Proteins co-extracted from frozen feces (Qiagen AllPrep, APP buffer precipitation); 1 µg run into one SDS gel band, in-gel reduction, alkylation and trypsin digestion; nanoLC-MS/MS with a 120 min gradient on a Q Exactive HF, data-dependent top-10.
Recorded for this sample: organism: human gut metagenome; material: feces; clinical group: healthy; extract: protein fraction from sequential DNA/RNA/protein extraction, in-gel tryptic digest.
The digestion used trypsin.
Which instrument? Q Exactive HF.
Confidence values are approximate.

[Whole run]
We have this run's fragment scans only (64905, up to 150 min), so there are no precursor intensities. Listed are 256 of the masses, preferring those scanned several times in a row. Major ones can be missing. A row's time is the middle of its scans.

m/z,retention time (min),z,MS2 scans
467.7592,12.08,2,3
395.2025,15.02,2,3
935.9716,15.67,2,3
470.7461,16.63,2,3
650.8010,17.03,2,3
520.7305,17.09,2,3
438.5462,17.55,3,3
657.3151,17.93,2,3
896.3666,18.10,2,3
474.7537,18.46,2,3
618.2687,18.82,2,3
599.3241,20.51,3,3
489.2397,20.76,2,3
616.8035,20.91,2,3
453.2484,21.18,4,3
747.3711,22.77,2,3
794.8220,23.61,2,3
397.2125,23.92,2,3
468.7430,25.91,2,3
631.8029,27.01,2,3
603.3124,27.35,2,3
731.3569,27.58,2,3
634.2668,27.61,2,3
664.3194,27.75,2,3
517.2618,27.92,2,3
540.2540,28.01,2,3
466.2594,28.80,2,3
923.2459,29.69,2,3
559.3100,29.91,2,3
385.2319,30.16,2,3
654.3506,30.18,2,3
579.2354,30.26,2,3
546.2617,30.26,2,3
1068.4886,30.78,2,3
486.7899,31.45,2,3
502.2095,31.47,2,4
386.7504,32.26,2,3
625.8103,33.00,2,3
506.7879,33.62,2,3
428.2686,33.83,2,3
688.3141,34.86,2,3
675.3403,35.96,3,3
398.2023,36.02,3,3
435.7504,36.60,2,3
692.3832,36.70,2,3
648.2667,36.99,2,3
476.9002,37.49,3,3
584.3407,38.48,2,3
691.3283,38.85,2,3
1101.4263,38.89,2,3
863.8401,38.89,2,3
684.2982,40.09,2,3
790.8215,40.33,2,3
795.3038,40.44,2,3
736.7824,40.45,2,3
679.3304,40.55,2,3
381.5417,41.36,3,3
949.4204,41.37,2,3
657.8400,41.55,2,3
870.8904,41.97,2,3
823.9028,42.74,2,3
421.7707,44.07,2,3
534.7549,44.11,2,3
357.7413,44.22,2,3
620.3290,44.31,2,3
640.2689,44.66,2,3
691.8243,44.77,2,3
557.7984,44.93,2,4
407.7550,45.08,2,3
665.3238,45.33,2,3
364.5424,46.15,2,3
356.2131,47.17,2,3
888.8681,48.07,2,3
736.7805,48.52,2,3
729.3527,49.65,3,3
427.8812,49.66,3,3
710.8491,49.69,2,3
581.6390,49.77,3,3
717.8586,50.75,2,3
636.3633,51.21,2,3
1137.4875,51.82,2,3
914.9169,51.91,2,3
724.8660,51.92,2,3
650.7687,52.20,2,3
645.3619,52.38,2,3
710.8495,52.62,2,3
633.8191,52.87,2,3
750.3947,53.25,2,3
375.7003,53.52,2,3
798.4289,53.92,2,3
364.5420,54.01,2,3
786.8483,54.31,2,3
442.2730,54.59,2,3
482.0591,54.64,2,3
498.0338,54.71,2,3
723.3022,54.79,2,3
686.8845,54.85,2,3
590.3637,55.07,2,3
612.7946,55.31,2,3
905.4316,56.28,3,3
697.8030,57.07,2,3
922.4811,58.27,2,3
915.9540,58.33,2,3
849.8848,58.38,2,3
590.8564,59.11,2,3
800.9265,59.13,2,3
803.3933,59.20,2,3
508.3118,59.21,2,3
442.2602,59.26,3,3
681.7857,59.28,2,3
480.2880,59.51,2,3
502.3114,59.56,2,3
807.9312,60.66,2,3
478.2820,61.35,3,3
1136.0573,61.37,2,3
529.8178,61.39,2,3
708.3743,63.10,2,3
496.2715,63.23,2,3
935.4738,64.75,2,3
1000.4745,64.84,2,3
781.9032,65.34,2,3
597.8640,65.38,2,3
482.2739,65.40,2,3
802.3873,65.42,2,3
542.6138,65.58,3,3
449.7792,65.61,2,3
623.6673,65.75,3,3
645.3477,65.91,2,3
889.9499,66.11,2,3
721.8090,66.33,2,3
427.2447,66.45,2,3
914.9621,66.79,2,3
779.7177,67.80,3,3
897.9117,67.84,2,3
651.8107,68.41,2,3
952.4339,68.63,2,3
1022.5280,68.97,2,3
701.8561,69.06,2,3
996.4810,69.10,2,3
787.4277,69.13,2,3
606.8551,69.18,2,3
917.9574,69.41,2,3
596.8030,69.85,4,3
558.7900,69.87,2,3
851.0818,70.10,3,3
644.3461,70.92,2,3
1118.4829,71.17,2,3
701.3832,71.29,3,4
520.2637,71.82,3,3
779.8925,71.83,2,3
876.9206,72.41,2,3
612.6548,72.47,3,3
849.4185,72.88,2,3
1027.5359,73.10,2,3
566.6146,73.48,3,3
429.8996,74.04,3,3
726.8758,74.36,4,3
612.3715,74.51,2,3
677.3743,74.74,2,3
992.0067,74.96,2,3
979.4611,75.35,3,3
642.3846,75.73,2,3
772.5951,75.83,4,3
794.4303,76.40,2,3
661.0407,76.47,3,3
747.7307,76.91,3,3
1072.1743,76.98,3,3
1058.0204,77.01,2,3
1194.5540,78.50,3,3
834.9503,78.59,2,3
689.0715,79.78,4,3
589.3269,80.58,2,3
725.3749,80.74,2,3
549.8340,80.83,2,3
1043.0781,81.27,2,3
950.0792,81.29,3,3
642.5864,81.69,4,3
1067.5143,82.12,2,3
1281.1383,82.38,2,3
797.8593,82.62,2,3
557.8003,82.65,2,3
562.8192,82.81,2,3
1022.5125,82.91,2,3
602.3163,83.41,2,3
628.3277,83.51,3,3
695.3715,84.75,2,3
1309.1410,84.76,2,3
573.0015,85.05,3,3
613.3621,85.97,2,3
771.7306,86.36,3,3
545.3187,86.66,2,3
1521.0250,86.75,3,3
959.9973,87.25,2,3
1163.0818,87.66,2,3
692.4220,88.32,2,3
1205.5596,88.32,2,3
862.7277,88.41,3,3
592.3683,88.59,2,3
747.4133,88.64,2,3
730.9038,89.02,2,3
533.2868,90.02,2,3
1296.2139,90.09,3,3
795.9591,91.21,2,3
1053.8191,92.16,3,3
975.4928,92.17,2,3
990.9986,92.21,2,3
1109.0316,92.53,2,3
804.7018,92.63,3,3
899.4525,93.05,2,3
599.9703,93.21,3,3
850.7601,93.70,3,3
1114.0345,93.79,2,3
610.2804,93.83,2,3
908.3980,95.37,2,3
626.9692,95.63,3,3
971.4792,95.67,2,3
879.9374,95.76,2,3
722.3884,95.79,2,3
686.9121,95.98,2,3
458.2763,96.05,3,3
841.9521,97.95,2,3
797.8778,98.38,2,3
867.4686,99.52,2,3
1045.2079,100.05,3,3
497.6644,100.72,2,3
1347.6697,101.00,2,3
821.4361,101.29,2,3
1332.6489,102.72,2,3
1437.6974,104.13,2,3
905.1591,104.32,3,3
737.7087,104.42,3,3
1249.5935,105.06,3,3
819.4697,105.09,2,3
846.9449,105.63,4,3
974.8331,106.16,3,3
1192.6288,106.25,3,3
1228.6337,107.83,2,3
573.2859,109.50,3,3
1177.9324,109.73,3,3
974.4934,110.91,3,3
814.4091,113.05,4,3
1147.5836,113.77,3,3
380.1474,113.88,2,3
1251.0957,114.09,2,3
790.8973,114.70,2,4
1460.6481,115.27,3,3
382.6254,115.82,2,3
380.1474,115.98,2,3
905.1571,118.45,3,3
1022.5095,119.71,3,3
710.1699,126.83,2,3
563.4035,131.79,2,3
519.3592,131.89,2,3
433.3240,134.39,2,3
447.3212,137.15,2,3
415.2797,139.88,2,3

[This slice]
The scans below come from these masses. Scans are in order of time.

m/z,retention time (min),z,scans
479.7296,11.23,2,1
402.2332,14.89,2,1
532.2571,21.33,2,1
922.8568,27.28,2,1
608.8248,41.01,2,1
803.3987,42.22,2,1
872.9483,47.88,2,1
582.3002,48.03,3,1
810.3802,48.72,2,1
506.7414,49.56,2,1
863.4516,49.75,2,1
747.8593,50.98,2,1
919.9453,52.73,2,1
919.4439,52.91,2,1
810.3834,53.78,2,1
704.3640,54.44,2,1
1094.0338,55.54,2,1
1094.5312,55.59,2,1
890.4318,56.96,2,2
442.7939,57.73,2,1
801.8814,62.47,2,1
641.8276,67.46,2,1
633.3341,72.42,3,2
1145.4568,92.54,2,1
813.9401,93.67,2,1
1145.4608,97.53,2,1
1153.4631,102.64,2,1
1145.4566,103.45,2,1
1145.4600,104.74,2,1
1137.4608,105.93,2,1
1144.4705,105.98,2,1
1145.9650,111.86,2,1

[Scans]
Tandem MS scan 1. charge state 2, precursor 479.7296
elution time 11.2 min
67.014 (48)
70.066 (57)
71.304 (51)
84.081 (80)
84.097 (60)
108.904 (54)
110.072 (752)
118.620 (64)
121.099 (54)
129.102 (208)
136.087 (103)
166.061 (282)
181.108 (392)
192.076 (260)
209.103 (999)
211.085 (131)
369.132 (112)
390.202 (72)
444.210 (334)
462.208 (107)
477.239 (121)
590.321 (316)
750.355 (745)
Identified fragments:
110.072 H immonium
181.108 a2
209.103 b2
369.132 b3
390.202 y3
444.210 y7^2+
477.239 y4
590.321 y5
750.355 y6
Candidates:
#1 AHC(+57.02)ISNTR [secure]

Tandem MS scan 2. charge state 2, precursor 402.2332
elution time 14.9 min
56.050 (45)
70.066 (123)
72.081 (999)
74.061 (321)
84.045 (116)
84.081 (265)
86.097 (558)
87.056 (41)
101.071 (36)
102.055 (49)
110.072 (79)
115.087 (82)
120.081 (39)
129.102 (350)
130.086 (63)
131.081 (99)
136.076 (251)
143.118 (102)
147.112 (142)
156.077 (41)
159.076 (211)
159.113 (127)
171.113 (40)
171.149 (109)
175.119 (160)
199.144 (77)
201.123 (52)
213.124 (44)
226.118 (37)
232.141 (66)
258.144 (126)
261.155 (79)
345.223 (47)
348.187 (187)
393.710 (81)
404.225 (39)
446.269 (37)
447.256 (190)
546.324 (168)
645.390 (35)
Identified fragments:
72.081 V immonium
74.061 a1
84.081 K-NH3 immonium
87.056 N immonium
129.102 y1-H2O
130.086 y1-NH3
131.081 a2
147.112 y1
159.076 b2
171.149 internal-VV-CO
199.144 internal-VV
258.144 b3
261.155 y2
348.187 y3
447.256 y4
546.324 y5
645.390 y6
Candidates:
#1 TGVVVSNK [secure]

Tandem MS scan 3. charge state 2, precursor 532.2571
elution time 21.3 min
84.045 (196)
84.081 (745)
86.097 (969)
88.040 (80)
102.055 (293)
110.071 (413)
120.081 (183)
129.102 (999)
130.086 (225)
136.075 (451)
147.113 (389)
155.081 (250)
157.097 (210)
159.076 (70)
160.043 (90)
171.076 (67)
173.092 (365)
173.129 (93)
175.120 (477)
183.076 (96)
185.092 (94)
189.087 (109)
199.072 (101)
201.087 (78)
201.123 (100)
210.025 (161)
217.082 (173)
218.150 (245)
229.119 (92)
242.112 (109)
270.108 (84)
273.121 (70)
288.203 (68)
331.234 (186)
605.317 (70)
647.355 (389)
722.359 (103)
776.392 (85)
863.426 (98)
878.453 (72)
Identified fragments:
84.045 E-H2O immonium
84.081 K-NH3 immonium
86.097 L/I immonium
102.055 a1
129.102 y1-H2O
130.086 y1-NH3
147.113 y1
173.092 a2
183.076 b2-H2O
201.087 b2
201.123 y2-NH3
218.150 y2
270.108 b3-H2O
331.234 y3
647.355 y6
776.392 y7
863.426 y8
Candidates:
#1 EASEGC(+57.02)VLAK [probable]

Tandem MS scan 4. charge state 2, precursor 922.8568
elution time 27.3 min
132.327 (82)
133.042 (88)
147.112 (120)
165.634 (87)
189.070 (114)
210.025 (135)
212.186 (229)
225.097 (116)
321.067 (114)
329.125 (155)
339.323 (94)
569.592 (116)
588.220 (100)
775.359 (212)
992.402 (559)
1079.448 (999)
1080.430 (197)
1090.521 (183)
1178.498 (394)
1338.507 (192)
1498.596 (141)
Identified fragments:
133.042 C(cam) immonium
147.112 y1
189.070 b2
321.067 internal-C(+57.02)C(+57.02)
329.125 b4-H2O
775.359 y7
992.402 y9
1079.448 y10
1178.498 y11
1498.596 y13
Candidates:
#1 GMGTC(+57.02)C(+57.02)VSGC(+57.02)GNDNEVK [probable]

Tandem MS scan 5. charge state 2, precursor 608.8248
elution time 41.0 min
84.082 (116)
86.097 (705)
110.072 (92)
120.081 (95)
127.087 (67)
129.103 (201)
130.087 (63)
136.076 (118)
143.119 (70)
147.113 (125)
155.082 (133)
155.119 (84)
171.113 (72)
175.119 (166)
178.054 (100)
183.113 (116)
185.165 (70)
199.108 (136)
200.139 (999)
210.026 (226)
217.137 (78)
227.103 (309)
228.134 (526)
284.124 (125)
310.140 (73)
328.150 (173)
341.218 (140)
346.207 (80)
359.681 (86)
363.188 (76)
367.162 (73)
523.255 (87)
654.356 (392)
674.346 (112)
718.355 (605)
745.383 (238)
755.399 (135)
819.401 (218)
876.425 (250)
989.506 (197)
Identified fragments:
84.082 K-NH3 immonium
86.097 L/I immonium
129.103 y1-H2O
130.087 y1-NH3
147.113 y1
200.139 a2
228.134 b2
341.218 b3
346.207 y3
674.346 y6
745.383 y7
876.425 y8
989.506 y9
Candidates:
#1 NIIMAAEQAQK [probable]

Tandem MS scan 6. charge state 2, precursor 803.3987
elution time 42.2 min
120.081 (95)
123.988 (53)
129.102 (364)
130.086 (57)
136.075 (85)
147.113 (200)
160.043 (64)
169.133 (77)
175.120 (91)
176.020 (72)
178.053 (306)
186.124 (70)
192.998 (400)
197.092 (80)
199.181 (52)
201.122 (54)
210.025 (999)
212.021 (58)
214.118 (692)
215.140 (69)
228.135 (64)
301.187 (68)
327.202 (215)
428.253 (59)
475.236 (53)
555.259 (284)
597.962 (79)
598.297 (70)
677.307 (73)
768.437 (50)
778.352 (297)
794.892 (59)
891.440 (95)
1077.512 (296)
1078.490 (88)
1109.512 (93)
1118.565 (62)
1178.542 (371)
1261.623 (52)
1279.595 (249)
Identified fragments:
129.102 y1-H2O
130.086 y1-NH3
147.113 y1
186.124 a2
197.092 b2-NH3
201.122 y2-NH3
214.118 b2
215.140 internal-LT
228.135 internal-NL
327.202 b3
428.253 b4
677.307 y6
778.352 y7
794.892 prec-NH3^2+
891.440 y8
1077.512 y10
1178.542 y11
1279.595 y12
Candidates:
#1 VNLTTGEITTQDDAK [secure]

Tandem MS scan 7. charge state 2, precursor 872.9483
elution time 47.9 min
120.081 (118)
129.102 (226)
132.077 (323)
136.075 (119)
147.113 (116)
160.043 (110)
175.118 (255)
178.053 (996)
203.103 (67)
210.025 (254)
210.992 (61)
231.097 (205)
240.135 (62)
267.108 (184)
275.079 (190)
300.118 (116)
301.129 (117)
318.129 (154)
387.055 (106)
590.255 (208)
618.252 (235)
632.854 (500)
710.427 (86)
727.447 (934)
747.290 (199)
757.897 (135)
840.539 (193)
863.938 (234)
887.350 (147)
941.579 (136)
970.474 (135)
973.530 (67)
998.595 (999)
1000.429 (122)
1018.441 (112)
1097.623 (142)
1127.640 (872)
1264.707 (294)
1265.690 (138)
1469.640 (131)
Identified fragments:
136.075 Y immonium
175.118 y1
203.103 a2
231.097 b2
267.108 internal-HE
300.118 b3-H2O
301.129 internal-YH
318.129 b3
590.255 a5
618.252 b5
632.854 y11^2+
710.427 y6-NH3
727.447 y6
747.290 b6
757.897 y13^2+
840.539 y7
863.938 prec-H2O^2+
887.350 b8-H2O
941.579 y8
998.595 y9
1000.429 b9-H2O
1018.441 b9
1127.640 y10
1264.707 y11
Candidates:
#1 TESYHEGTIPLQTLR [secure]

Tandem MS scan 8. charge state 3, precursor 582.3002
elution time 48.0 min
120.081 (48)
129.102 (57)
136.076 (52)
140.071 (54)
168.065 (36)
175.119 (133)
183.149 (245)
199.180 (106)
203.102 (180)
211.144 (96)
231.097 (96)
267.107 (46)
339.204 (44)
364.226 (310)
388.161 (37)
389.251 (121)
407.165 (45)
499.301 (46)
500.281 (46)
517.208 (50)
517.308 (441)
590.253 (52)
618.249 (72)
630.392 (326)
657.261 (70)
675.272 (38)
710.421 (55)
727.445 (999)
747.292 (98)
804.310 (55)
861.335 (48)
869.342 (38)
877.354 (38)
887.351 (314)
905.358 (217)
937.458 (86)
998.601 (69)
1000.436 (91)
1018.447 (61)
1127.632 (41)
Same neutral mass as scan 7, at another charge and at about the same time. Shared peaks include scan 7's b2, b5, b6, b9, y1, y6, y9 and y10.
Identified fragments:
136.076 Y immonium
175.119 y1
183.149 internal-IP-CO
203.102 a2
211.144 internal-IP
231.097 b2
267.107 internal-HE
339.204 internal-PLQ
364.226 y6^2+
388.161 internal-SYH
389.251 y3
499.301 y4-H2O
500.281 y4-NH3
517.308 y4
590.253 a5
618.249 b5
630.392 y5
710.421 y6-NH3
727.445 y6
747.292 b6
804.310 b7
887.351 b8-H2O
905.358 b8
998.601 y9
1000.436 b9-H2O
1018.447 b9
1127.632 y10
Candidates:
#1 TESYHEGTIPLQTLR [secure]

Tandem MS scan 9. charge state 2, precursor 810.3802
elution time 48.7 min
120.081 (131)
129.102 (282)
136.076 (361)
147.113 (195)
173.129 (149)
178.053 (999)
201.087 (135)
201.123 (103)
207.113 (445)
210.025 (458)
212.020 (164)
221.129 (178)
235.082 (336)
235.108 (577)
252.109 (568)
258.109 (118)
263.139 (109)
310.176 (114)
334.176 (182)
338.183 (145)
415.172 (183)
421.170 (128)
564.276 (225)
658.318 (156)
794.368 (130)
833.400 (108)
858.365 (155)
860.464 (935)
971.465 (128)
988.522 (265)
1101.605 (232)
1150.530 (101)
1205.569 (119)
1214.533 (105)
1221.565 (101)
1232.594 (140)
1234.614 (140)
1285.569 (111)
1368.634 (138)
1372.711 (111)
Identified fragments:
120.081 F immonium
129.102 y1-H2O
147.113 y1
207.113 a2
235.108 b2
334.176 b3
421.170 y8-NH3^2+
794.368 y8-CH4SO
858.365 y8
971.465 y9
1214.533 y12
1285.569 y13
Candidates:
#1 SFVAGADIGSM(+15.99)STMTK as its M+1 isotope [uncertain]
#2 SFVAGADIGSMSTM(+15.99)TK as its M+1 isotope [uncertain]
The doubt is over which residue is modified.

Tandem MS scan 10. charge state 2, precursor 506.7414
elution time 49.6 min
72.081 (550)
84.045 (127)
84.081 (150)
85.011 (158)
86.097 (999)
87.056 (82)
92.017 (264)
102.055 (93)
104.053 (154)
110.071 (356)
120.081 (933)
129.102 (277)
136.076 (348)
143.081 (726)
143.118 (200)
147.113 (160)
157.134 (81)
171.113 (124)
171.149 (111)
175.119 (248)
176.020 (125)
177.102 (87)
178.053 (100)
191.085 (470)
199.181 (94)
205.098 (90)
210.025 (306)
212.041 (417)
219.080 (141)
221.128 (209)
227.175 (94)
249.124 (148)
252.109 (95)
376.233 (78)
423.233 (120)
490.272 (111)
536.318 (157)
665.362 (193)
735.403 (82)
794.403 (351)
Identified fragments:
84.045 E-H2O immonium
86.097 L/I immonium
102.055 E immonium
104.053 M immonium
120.081 F immonium
175.119 y1
191.085 a2
219.080 b2
423.233 y3
536.318 y4
665.362 y5
794.403 y6
Candidates:
#1 M(+15.99)AEELTFR [secure]

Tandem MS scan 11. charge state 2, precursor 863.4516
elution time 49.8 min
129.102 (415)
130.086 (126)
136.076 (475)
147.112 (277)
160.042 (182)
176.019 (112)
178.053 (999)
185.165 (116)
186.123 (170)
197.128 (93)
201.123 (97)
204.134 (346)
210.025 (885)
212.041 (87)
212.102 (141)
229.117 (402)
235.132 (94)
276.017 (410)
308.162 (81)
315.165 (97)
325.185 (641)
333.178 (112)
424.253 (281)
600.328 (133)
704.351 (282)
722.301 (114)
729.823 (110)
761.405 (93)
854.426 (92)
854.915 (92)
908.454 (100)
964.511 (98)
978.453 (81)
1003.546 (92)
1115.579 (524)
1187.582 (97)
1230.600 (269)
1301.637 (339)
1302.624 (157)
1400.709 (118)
Identified fragments:
129.102 y1-H2O
130.086 y1-NH3
147.112 y1
186.123 y2-H2O
204.134 y2
212.102 b2
308.162 b3-NH3
315.165 y3-H2O
325.185 b3
333.178 y3
424.253 b4
704.351 y7
761.405 b7
854.426 prec-NH3^2+
908.454 b8
964.511 y9
1003.546 b9-H2O
1230.600 y11
1301.637 y12
1400.709 y13
Candidates:
#1 NPIVAHEFLGTNVEGK as its M+1 isotope [secure]

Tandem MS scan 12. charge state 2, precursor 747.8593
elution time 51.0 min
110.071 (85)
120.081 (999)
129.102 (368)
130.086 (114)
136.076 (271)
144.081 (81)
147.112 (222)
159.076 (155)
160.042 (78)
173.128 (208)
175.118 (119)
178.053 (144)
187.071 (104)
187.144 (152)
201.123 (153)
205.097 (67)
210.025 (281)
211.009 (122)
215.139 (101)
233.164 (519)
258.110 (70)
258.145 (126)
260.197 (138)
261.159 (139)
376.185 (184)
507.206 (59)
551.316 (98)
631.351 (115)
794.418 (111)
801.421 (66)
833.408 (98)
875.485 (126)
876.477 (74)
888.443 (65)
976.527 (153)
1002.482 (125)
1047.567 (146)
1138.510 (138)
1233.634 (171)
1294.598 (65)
Identified fragments:
136.076 Y immonium
173.128 a2
175.118 y1
201.123 b2
258.145 b3
631.351 y7
794.418 y8
1138.510 y11
1294.598 y13
Candidates:
#1 SIGVDNDYGSLAAGR [uncertain]
#2 SIGVDNDYGSIAAGR [uncertain]
Mass alone cannot separate the I and L versions.

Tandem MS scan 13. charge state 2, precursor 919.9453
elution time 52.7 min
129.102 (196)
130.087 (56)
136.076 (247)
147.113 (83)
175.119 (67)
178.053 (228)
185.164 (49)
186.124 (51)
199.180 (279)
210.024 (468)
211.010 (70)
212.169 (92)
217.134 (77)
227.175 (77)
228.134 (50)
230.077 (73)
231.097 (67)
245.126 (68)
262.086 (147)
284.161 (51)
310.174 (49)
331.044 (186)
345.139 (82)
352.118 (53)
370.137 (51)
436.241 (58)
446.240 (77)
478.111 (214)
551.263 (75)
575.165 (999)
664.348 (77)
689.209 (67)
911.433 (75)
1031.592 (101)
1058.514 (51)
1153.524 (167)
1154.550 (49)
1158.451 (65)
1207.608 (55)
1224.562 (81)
Identified fragments:
129.102 y1-H2O
130.087 y1-NH3
147.113 y1
199.180 a2
227.175 b2
436.241 y4
551.263 y5
664.348 y6
1153.524 y10
1224.562 y11
Candidates:
#1 LINDGTATC(+57.02)EVLDTTSK as its M+1 isotope [favoured]
#2 LIN(+0.98)DGTATC(+57.02)EVLDTTSK [outside chance]
Deamidation and a 13C precursor both add about 1 Da.

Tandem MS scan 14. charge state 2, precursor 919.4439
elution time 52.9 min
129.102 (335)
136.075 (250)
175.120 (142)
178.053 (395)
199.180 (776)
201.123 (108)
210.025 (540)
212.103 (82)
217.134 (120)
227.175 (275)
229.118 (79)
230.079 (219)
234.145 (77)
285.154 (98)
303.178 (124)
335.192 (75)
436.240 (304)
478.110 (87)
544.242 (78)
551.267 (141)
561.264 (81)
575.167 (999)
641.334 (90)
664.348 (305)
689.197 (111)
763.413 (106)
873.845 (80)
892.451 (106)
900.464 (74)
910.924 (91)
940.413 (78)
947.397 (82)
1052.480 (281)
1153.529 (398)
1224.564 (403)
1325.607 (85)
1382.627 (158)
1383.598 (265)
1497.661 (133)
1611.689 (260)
Identified fragments:
129.102 y1-H2O
199.180 a2
201.123 internal-EV-CO
227.175 b2
229.118 internal-EV
234.145 y2
335.192 y3
436.240 y4
551.267 y5
664.348 y6
763.413 y7
892.451 y8
910.924 prec-NH3^2+
1052.480 y9
1153.529 y10
1224.564 y11
1325.607 y12
1382.627 y13
1497.661 y14
1611.689 y15
Candidates:
#1 LINDGTATC(+57.02)EVLDTTSK [secure]

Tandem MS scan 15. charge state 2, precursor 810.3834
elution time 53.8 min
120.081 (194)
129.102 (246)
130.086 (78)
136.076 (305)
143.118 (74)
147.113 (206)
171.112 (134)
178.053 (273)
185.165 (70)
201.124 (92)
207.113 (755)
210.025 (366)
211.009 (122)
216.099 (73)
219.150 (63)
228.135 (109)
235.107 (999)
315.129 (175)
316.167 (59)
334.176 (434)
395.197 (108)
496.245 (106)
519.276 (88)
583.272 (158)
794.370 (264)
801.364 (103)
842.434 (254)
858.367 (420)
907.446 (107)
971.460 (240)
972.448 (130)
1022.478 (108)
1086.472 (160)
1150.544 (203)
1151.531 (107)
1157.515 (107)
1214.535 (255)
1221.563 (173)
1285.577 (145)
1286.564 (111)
Identified fragments:
120.081 F immonium
129.102 y1-H2O
130.086 y1-NH3
143.118 internal-VA-CO
147.113 y1
171.112 internal-VA
207.113 a2
228.135 internal-VAG
235.107 b2
315.129 internal-AGAD
316.167 b3-H2O
334.176 b3
395.197 y3
496.245 y4
519.276 y5-CH4SO
583.272 y5
794.370 y8-CH4SO
801.364 prec-NH3^2+
858.367 y8
971.460 y9
1022.478 y10-CH4SO
1086.472 y10
1150.544 y12-CH4SO
1157.515 y11
1214.535 y12
1285.577 y13
Candidates:
#1 SFVAGADIGSMSTM(+15.99)TK as its M+1 isotope [secure]

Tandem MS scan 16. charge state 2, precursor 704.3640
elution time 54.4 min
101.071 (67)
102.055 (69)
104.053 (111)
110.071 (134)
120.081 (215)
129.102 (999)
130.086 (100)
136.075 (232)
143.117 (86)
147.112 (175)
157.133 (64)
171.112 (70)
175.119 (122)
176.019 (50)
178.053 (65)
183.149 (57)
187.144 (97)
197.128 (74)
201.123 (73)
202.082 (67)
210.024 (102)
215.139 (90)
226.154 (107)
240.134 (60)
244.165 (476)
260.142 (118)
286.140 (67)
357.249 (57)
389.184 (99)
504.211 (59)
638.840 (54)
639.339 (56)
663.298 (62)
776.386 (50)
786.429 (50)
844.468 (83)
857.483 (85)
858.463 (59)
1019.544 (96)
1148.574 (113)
Identified fragments:
102.055 E immonium
104.053 M immonium
120.081 F immonium
129.102 y1-H2O
130.086 y1-NH3
147.112 y1
226.154 y2-H2O
244.165 y2
260.142 b2
357.249 y3
389.184 b3
504.211 b4
638.840 y11^2+
639.339 y11^2+ iso1
1019.544 y9
1148.574 y10
Candidates:
#1 MKEN(+0.98)GTFELLPK [secure]

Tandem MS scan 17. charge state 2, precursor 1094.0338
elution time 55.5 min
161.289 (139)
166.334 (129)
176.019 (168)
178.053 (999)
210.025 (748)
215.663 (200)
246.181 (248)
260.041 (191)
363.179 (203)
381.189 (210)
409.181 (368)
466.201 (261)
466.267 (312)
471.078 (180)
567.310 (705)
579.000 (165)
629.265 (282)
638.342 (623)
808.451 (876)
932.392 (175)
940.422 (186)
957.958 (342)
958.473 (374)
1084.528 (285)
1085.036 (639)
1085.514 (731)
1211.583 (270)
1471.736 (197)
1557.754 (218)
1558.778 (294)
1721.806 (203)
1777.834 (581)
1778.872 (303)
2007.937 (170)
Identified fragments:
246.181 y2
381.189 a4
409.181 b4
466.201 b5
466.267 y4
567.310 y5
629.265 b6
638.342 y6
808.451 y8
958.473 y18^2+
1085.036 prec-H2O^2+
1085.514 prec-NH3^2+
1471.736 y14
1558.778 y15
1721.806 b17
1778.872 y17
Candidates:
#1 EAAHGYSSYGN(+0.98)QIGLATGYVK [favoured]
#2 EAAHGYSSYGNQ(+0.98)IGLATGYVK [outside chance]
#3 EAAHGYSSYGNQIGLATGYVK as its M+1 isotope [outside chance]
Deamidation and a 13C precursor both add about 1 Da.

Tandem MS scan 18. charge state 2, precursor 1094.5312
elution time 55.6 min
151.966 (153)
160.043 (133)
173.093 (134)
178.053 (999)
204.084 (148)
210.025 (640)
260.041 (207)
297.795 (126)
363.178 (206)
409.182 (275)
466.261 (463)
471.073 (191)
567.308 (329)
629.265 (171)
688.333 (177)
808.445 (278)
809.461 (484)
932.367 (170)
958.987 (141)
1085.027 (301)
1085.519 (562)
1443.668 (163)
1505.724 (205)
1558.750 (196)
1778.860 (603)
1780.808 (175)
Identified fragments:
173.093 a2
409.182 b4
466.261 y4
567.308 y5
629.265 b6
808.445 y8
1085.027 prec-H2O^2+
1085.519 prec-NH3^2+
1558.750 y15
1778.860 y17
Candidates:
#1 EAAHGYSSYGN(+0.98)QIGLATGYVK as its M+1 isotope [uncertain]
#2 EAAHGYSSYGNQIGLATGYVK as its M+2 isotope [outside chance]
#3 EAAHGYSSYGNQ(+0.98)IGLATGYVK as its M+1 isotope [outside chance]
Deamidation and a 13C precursor both add about 1 Da.

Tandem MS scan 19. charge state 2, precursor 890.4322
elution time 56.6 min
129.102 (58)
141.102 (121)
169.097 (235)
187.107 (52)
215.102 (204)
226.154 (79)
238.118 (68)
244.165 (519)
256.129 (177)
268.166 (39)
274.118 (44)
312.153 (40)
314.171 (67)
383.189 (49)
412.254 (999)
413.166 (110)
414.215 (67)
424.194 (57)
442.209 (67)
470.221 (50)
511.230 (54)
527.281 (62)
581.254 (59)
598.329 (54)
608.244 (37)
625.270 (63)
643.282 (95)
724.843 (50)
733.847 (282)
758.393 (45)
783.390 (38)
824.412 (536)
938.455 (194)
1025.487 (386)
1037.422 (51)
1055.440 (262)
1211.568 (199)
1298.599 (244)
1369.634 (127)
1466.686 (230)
Identified fragments:
129.102 y1-H2O
141.102 internal-PA-CO
169.097 internal-PA
187.107 a2
215.102 b2
226.154 y2-H2O
238.118 internal-PAS-H2O
244.165 y2
256.129 internal-PAS
268.166 internal-VPA
274.118 internal-SW
312.153 internal-DVP
314.171 b3
383.189 internal-DVPA
412.254 y4
413.166 internal-PEAD
442.209 internal-PASW
527.281 y5
581.254 internal-PEADPA
643.282 internal-PASWSN
724.843 y14-H2O^2+
733.847 y14^2+
824.412 y8
938.455 y9
1025.487 y10
1211.568 y11
1298.599 y12
1369.634 y13
1466.686 y14
Candidates:
#1 VDVPASWSNPEADPAPK [secure]

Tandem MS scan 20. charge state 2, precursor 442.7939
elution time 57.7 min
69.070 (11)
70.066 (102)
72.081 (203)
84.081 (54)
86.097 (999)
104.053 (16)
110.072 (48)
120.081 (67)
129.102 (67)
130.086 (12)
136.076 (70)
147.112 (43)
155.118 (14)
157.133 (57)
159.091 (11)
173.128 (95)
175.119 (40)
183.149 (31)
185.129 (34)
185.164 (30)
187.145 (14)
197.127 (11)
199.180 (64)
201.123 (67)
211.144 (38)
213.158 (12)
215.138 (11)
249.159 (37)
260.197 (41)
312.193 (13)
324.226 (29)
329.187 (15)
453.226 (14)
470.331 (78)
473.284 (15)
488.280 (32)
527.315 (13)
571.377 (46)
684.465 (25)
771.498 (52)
Identified fragments:
70.066 P immonium
84.081 K-NH3 immonium
86.097 L/I immonium
129.102 y1-H2O
130.086 y1-NH3
147.112 y1
173.128 a2
183.149 internal-PI-CO
187.145 internal-IT-CO
197.127 internal-IT-H2O
201.123 b2
211.144 internal-PI
215.138 internal-IT
260.197 y2
312.193 internal-ITP
324.226 internal-PIL
470.331 y4
571.377 y5
684.465 y6
771.498 y7
Candidates:
#1 LSITPILK [probable]

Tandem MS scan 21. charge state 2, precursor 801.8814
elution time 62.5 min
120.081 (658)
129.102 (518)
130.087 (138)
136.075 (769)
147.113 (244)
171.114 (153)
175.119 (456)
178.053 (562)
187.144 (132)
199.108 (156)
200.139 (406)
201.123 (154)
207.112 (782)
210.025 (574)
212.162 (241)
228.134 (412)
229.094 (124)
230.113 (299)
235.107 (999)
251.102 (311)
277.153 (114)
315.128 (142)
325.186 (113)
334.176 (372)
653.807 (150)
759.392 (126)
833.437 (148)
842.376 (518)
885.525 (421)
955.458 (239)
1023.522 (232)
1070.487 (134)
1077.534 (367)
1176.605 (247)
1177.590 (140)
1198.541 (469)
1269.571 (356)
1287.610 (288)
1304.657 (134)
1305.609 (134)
Identified fragments:
120.081 F immonium
129.102 y1-H2O
130.087 y1-NH3
147.113 y1
207.112 a2
228.134 internal-VAG
235.107 b2
315.128 internal-AGAD
334.176 b3
842.376 y8
955.458 y9
1070.487 y10
1198.541 y12
1269.571 y13
Candidates:
#1 SFVAGADIGSMSTMTK [probable]

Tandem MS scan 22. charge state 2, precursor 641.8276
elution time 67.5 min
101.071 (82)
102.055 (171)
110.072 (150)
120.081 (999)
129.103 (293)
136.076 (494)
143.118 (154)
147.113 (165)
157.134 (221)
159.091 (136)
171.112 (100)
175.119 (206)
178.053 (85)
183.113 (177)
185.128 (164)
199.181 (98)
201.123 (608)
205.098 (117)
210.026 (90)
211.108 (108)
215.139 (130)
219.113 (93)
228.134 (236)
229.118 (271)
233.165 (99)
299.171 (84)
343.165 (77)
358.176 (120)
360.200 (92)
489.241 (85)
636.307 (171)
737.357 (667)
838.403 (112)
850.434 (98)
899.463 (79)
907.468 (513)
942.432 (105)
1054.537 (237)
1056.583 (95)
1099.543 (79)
Identified fragments:
101.071 Q immonium
102.055 E immonium
120.081 F immonium
143.118 internal-GI-CO
171.112 internal-GI
175.119 y1
201.123 a2
205.098 internal-FG
211.108 b2-H2O
215.139 internal-IT
229.118 b2
358.176 b3-H2O
360.200 y3
489.241 y4
636.307 y5
737.357 y6
850.434 y7
907.468 y8
1054.537 y9
Candidates:
#1 DIFGITFEQGR [secure]

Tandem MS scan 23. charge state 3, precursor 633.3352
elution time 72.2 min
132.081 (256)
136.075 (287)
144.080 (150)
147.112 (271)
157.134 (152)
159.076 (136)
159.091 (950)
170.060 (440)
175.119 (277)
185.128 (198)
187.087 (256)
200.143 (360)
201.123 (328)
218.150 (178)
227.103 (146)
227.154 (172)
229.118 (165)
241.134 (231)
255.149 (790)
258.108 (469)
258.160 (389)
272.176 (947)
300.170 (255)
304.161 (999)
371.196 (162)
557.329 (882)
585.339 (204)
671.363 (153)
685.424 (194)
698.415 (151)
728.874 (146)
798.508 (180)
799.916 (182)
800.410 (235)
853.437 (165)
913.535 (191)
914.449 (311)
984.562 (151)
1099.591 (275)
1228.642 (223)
Identified fragments:
147.112 y1
157.134 internal-LA-CO
159.091 W immonium
185.128 internal-LA
201.123 y2-NH3
218.150 y2
227.103 internal-PE
229.118 internal-DL
258.108 internal-AAD
272.176 a2
300.170 b2
557.329 y5
671.363 y12^2+
685.424 y6
728.874 y13^2+
798.508 y7
799.916 y15^2+
800.410 y15^2+ iso1
913.535 y8
984.562 y9
1099.591 y10
1228.642 y11
Candidates:
#1 WLAADLEDADLKPELAK [secure]

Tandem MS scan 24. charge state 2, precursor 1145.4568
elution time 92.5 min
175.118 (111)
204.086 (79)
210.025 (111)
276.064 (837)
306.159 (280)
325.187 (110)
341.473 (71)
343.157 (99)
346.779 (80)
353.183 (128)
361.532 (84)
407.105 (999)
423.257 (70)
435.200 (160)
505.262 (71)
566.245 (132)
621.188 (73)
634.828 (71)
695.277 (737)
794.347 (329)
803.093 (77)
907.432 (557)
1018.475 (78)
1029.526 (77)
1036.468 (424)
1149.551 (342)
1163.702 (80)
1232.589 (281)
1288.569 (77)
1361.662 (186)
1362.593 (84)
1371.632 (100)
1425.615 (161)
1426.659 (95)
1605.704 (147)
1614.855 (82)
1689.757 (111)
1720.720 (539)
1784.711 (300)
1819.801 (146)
Identified fragments:
175.118 y1
276.064 b2
306.159 y2
407.105 b3
435.200 y3
566.245 y4
621.188 b5
695.277 y5
794.347 y6
907.432 y7
1018.475 y8-H2O
1036.468 y8
1149.551 y9
1232.589 y10-CH4SO
1425.615 y11
1605.704 y13-CH4SO
1720.720 y14-CH4SO
1784.711 y14
1819.801 y15-CH4SO
Candidates:
#1 C(+57.02)DMVDDEEM(+15.99)LELVEMEMR [secure]

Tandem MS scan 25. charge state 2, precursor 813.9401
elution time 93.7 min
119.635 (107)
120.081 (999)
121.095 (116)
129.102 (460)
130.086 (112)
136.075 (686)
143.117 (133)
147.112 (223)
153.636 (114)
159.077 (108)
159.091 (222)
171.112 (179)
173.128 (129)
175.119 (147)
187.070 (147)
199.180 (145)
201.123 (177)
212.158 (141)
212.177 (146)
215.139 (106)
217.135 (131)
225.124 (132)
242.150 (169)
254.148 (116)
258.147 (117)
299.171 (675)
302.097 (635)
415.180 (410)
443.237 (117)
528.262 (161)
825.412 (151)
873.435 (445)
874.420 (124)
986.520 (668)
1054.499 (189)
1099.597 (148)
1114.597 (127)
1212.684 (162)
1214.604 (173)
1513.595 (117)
Identified fragments:
159.077 a2
175.119 y1
187.070 b2
302.097 b3
415.180 b4
528.262 b5
873.435 y7
986.520 y8
1099.597 y9
1212.684 y10
Candidates:
#1 DADILILDQDLNIR [secure]

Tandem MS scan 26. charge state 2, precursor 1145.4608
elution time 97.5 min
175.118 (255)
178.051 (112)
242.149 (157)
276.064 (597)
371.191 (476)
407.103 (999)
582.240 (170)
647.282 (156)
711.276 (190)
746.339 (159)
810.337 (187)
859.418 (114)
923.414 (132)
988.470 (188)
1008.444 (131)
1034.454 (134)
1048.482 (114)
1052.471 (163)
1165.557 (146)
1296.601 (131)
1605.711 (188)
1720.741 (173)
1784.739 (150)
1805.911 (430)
Identified fragments:
175.118 y1
276.064 b2
407.103 b3
582.240 y4
647.282 y5-CH4SO
711.276 y5
810.337 y6
923.414 y7
988.470 y8-CH4SO
1034.454 y8-H2O
1052.471 y8
1165.557 y9
1296.601 y10
1605.711 y13-CH4SO
1720.741 y14-CH4SO
1784.739 y14
Candidates:
#1 C(+57.02)DMVDDEEMLELVEM(+15.99)EMR [uncertain]
#2 C(+57.02)DMVDDEEMLELVEMEM(+15.99)R [uncertain]
The doubt is over which residue is modified.

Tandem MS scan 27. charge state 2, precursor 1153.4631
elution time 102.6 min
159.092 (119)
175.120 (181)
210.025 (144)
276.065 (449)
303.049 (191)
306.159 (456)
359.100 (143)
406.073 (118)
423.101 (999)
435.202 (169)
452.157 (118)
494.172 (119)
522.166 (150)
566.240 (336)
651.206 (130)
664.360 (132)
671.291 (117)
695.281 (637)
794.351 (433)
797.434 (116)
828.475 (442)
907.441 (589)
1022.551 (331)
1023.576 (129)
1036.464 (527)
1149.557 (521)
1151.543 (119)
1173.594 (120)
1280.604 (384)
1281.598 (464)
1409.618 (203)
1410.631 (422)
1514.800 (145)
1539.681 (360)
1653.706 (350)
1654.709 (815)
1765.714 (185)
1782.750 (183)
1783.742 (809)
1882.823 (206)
Against scan 24, the neutral mass is about 16.01 Da heavier. The peaks in common include that scan's y2, y3, y4, y5, y6, y7, y8 and y9.
Identified fragments:
175.120 y1
276.065 b2
306.159 y2
359.100 b3-CH4SO
423.101 b3
435.202 y3
494.172 a4
522.166 b4
566.240 y4
695.281 y5
794.351 y6
907.441 y7
1036.464 y8
1149.557 y9
Candidates:
#1 C(+57.02)DM(+15.99)VDDEEM(+15.99)LELVEMEMR [probable]

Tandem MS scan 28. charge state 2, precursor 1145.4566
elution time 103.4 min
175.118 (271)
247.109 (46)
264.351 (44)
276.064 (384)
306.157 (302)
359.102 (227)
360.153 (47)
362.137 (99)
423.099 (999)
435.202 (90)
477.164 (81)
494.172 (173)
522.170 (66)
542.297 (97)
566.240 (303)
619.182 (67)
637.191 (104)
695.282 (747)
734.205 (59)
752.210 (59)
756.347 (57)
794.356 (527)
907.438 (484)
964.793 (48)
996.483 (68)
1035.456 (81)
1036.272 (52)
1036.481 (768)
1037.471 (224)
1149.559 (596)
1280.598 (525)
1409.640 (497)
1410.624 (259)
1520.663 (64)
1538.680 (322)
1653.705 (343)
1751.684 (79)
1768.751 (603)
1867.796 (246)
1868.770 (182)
Same precursor as scan 24, but 11 min later. A modification may sit on another residue here, which would move the fragments between the two sites. The peaks in common include that scan's y2, y3, y4, y5, y6, y7, y8 and y9.
Identified fragments:
175.118 y1
247.109 internal-M(+15.99)V
276.064 b2
306.157 y2
359.102 b3-CH4SO
362.137 internal-DM(+15.99)V
423.099 b3
435.202 y3
477.164 internal-DM(+15.99)VD
494.172 a4
522.170 b4
566.240 y4
619.182 b5-H2O
637.191 b5
695.282 y5
734.205 b6-H2O
752.210 b6
794.356 y6
907.438 y7
1036.481 y8
1149.559 y9
1280.598 y10
1409.640 y11
1520.663 y12-H2O
1538.680 y12
1653.705 y13
1751.684 y14-NH3
1768.751 y14
1867.796 y15
Candidates:
#1 C(+57.02)DM(+15.99)VDDEEMLELVEMEMR [secure]

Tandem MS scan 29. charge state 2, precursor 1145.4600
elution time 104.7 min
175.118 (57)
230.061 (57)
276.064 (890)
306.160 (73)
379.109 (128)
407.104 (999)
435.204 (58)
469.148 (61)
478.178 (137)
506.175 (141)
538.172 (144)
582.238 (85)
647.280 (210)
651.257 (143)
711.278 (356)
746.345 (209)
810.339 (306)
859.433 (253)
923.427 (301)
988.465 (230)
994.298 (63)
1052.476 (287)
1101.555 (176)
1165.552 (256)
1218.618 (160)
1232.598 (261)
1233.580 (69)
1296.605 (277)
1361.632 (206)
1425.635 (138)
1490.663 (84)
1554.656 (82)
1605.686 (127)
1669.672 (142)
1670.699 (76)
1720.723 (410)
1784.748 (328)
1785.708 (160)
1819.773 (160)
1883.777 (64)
Same precursor as scan 24, but 12 min later. A modification may sit on another residue here, which would move the fragments between the two sites. Shared peaks include that scan's b2, b3, y1, y2, y3, y11 and y14.
Identified fragments:
175.118 y1
276.064 b2
306.160 y2
379.109 a3
407.104 b3
435.204 y3
478.178 a4
506.175 b4
582.238 y4
647.280 y5-CH4SO
711.278 y5
746.345 y6-CH4SO
810.339 y6
859.433 y7-CH4SO
923.427 y7
994.298 b8
1052.476 y8
1101.555 y9-CH4SO
1165.552 y9
1232.598 y10-CH4SO
1296.605 y10
1361.632 y11-CH4SO
1425.635 y11
1554.656 y12
1720.723 y14-CH4SO
1784.748 y14
1883.777 y15
Candidates:
#1 C(+57.02)DMVDDEEMLELVEM(+15.99)EMR [secure]

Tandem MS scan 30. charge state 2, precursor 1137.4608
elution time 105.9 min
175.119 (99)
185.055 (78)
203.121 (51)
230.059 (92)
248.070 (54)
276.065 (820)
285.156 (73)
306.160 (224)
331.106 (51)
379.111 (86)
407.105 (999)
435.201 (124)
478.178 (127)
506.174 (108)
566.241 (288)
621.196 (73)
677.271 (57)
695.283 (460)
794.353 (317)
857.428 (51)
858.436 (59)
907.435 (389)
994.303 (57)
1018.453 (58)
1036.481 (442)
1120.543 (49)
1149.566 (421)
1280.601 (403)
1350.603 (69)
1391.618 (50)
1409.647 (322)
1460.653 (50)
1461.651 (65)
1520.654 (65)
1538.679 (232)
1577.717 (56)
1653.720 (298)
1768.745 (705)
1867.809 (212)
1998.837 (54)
Compared with scan 28, this peptide measures about 15.99 Da lighter. Recurring here: scan 28's y8, y9, y10, y11, y12, y13, y14 and y15. Moved by the same mass: scan 28's b3 to 407.105, b4 to 506.174, b5 to 621.196.
Identified fragments:
175.119 y1
248.070 a2
276.065 b2
306.160 y2
379.111 a3
407.105 b3
435.201 y3
478.178 a4
506.174 b4
566.241 y4
621.196 b5
677.271 y5-H2O
695.283 y5
794.353 y6
907.435 y7
994.303 b8
1036.481 y8
1149.566 y9
1280.601 y10
1409.647 y11
1538.679 y12
1653.720 y13
1768.745 y14
1867.809 y15
1998.837 y16
Candidates:
#1 C(+57.02)DMVDDEEMLELVEMEMR [secure]

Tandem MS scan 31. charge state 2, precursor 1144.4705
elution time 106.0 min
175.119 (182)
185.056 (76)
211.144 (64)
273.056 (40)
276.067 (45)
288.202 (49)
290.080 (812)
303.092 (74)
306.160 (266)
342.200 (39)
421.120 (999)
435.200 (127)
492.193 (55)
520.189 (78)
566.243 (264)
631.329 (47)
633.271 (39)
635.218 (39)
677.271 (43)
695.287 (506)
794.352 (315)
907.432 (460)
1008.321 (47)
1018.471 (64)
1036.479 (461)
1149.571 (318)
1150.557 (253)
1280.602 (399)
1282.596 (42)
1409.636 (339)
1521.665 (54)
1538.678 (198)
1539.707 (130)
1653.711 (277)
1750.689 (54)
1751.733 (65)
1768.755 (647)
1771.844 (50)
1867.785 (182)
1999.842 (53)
Identified fragments: none
Candidates: no confident match

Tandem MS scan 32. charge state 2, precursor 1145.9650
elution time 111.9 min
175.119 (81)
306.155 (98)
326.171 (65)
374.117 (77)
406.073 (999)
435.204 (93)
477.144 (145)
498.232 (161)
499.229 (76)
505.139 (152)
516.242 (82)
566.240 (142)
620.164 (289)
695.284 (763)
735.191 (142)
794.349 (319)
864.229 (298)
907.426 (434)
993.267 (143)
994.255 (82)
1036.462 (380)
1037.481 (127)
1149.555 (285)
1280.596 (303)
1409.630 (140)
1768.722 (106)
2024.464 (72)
Identified fragments:
175.119 y1
306.155 y2
374.117 internal-DEE
435.204 y3
566.240 y4
695.284 y5
794.349 y6
907.426 y7
1036.462 y8
1149.555 y9
1280.596 y10
1409.630 y11
1768.722 y14
Candidates:
#1 C(+57.02)DM(+15.99)VDDEEMLELVEMEMR as its M+1 isotope [secure]

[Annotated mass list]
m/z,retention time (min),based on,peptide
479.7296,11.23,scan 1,AHC(+57.02)ISNTR
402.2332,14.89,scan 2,TGVVVSNK
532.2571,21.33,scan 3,EASEGC(+57.02)VLAK
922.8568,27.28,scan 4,GMGTC(+57.02)C(+57.02)VSGC(+57.02)GNDNEVK
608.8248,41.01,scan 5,NIIMAAEQAQK
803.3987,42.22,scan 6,VNLTTGEITTQDDAK
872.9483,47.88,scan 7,TESYHEGTIPLQTLR
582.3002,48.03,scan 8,TESYHEGTIPLQTLR
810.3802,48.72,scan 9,SFVAGADIGSM(+15.99)STMTK as its M+1 isotope (site uncertain)
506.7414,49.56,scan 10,M(+15.99)AEELTFR
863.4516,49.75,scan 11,NPIVAHEFLGTNVEGK as its M+1 isotope
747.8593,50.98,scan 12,SIGVDNDYGSLAAGR (I or L uncertain)
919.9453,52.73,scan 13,LINDGTATC(+57.02)EVLDTTSK as its M+1 isotope (uncertain)
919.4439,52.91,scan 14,LINDGTATC(+57.02)EVLDTTSK
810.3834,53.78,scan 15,SFVAGADIGSMSTM(+15.99)TK as its M+1 isotope
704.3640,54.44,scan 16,MKEN(+0.98)GTFELLPK
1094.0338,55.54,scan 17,EAAHGYSSYGN(+0.98)QIGLATGYVK (uncertain)
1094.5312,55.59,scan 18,EAAHGYSSYGN(+0.98)QIGLATGYVK as its M+1 isotope (uncertain)
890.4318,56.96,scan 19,VDVPASWSNPEADPAPK
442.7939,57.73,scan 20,LSITPILK
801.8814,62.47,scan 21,SFVAGADIGSMSTMTK
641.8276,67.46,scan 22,DIFGITFEQGR
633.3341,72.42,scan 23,WLAADLEDADLKPELAK
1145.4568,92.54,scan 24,C(+57.02)DMVDDEEM(+15.99)LELVEMEMR
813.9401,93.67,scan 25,DADILILDQDLNIR
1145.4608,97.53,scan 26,C(+57.02)DMVDDEEMLELVEM(+15.99)EMR (site uncertain)
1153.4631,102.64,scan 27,C(+57.02)DM(+15.99)VDDEEM(+15.99)LELVEMEMR
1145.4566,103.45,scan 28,C(+57.02)DM(+15.99)VDDEEMLELVEMEMR
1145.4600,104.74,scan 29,C(+57.02)DMVDDEEMLELVEM(+15.99)EMR
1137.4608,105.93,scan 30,C(+57.02)DMVDDEEMLELVEMEMR
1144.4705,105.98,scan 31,unassigned
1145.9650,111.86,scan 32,C(+57.02)DM(+15.99)VDDEEMLELVEMEMR as its M+1 isotope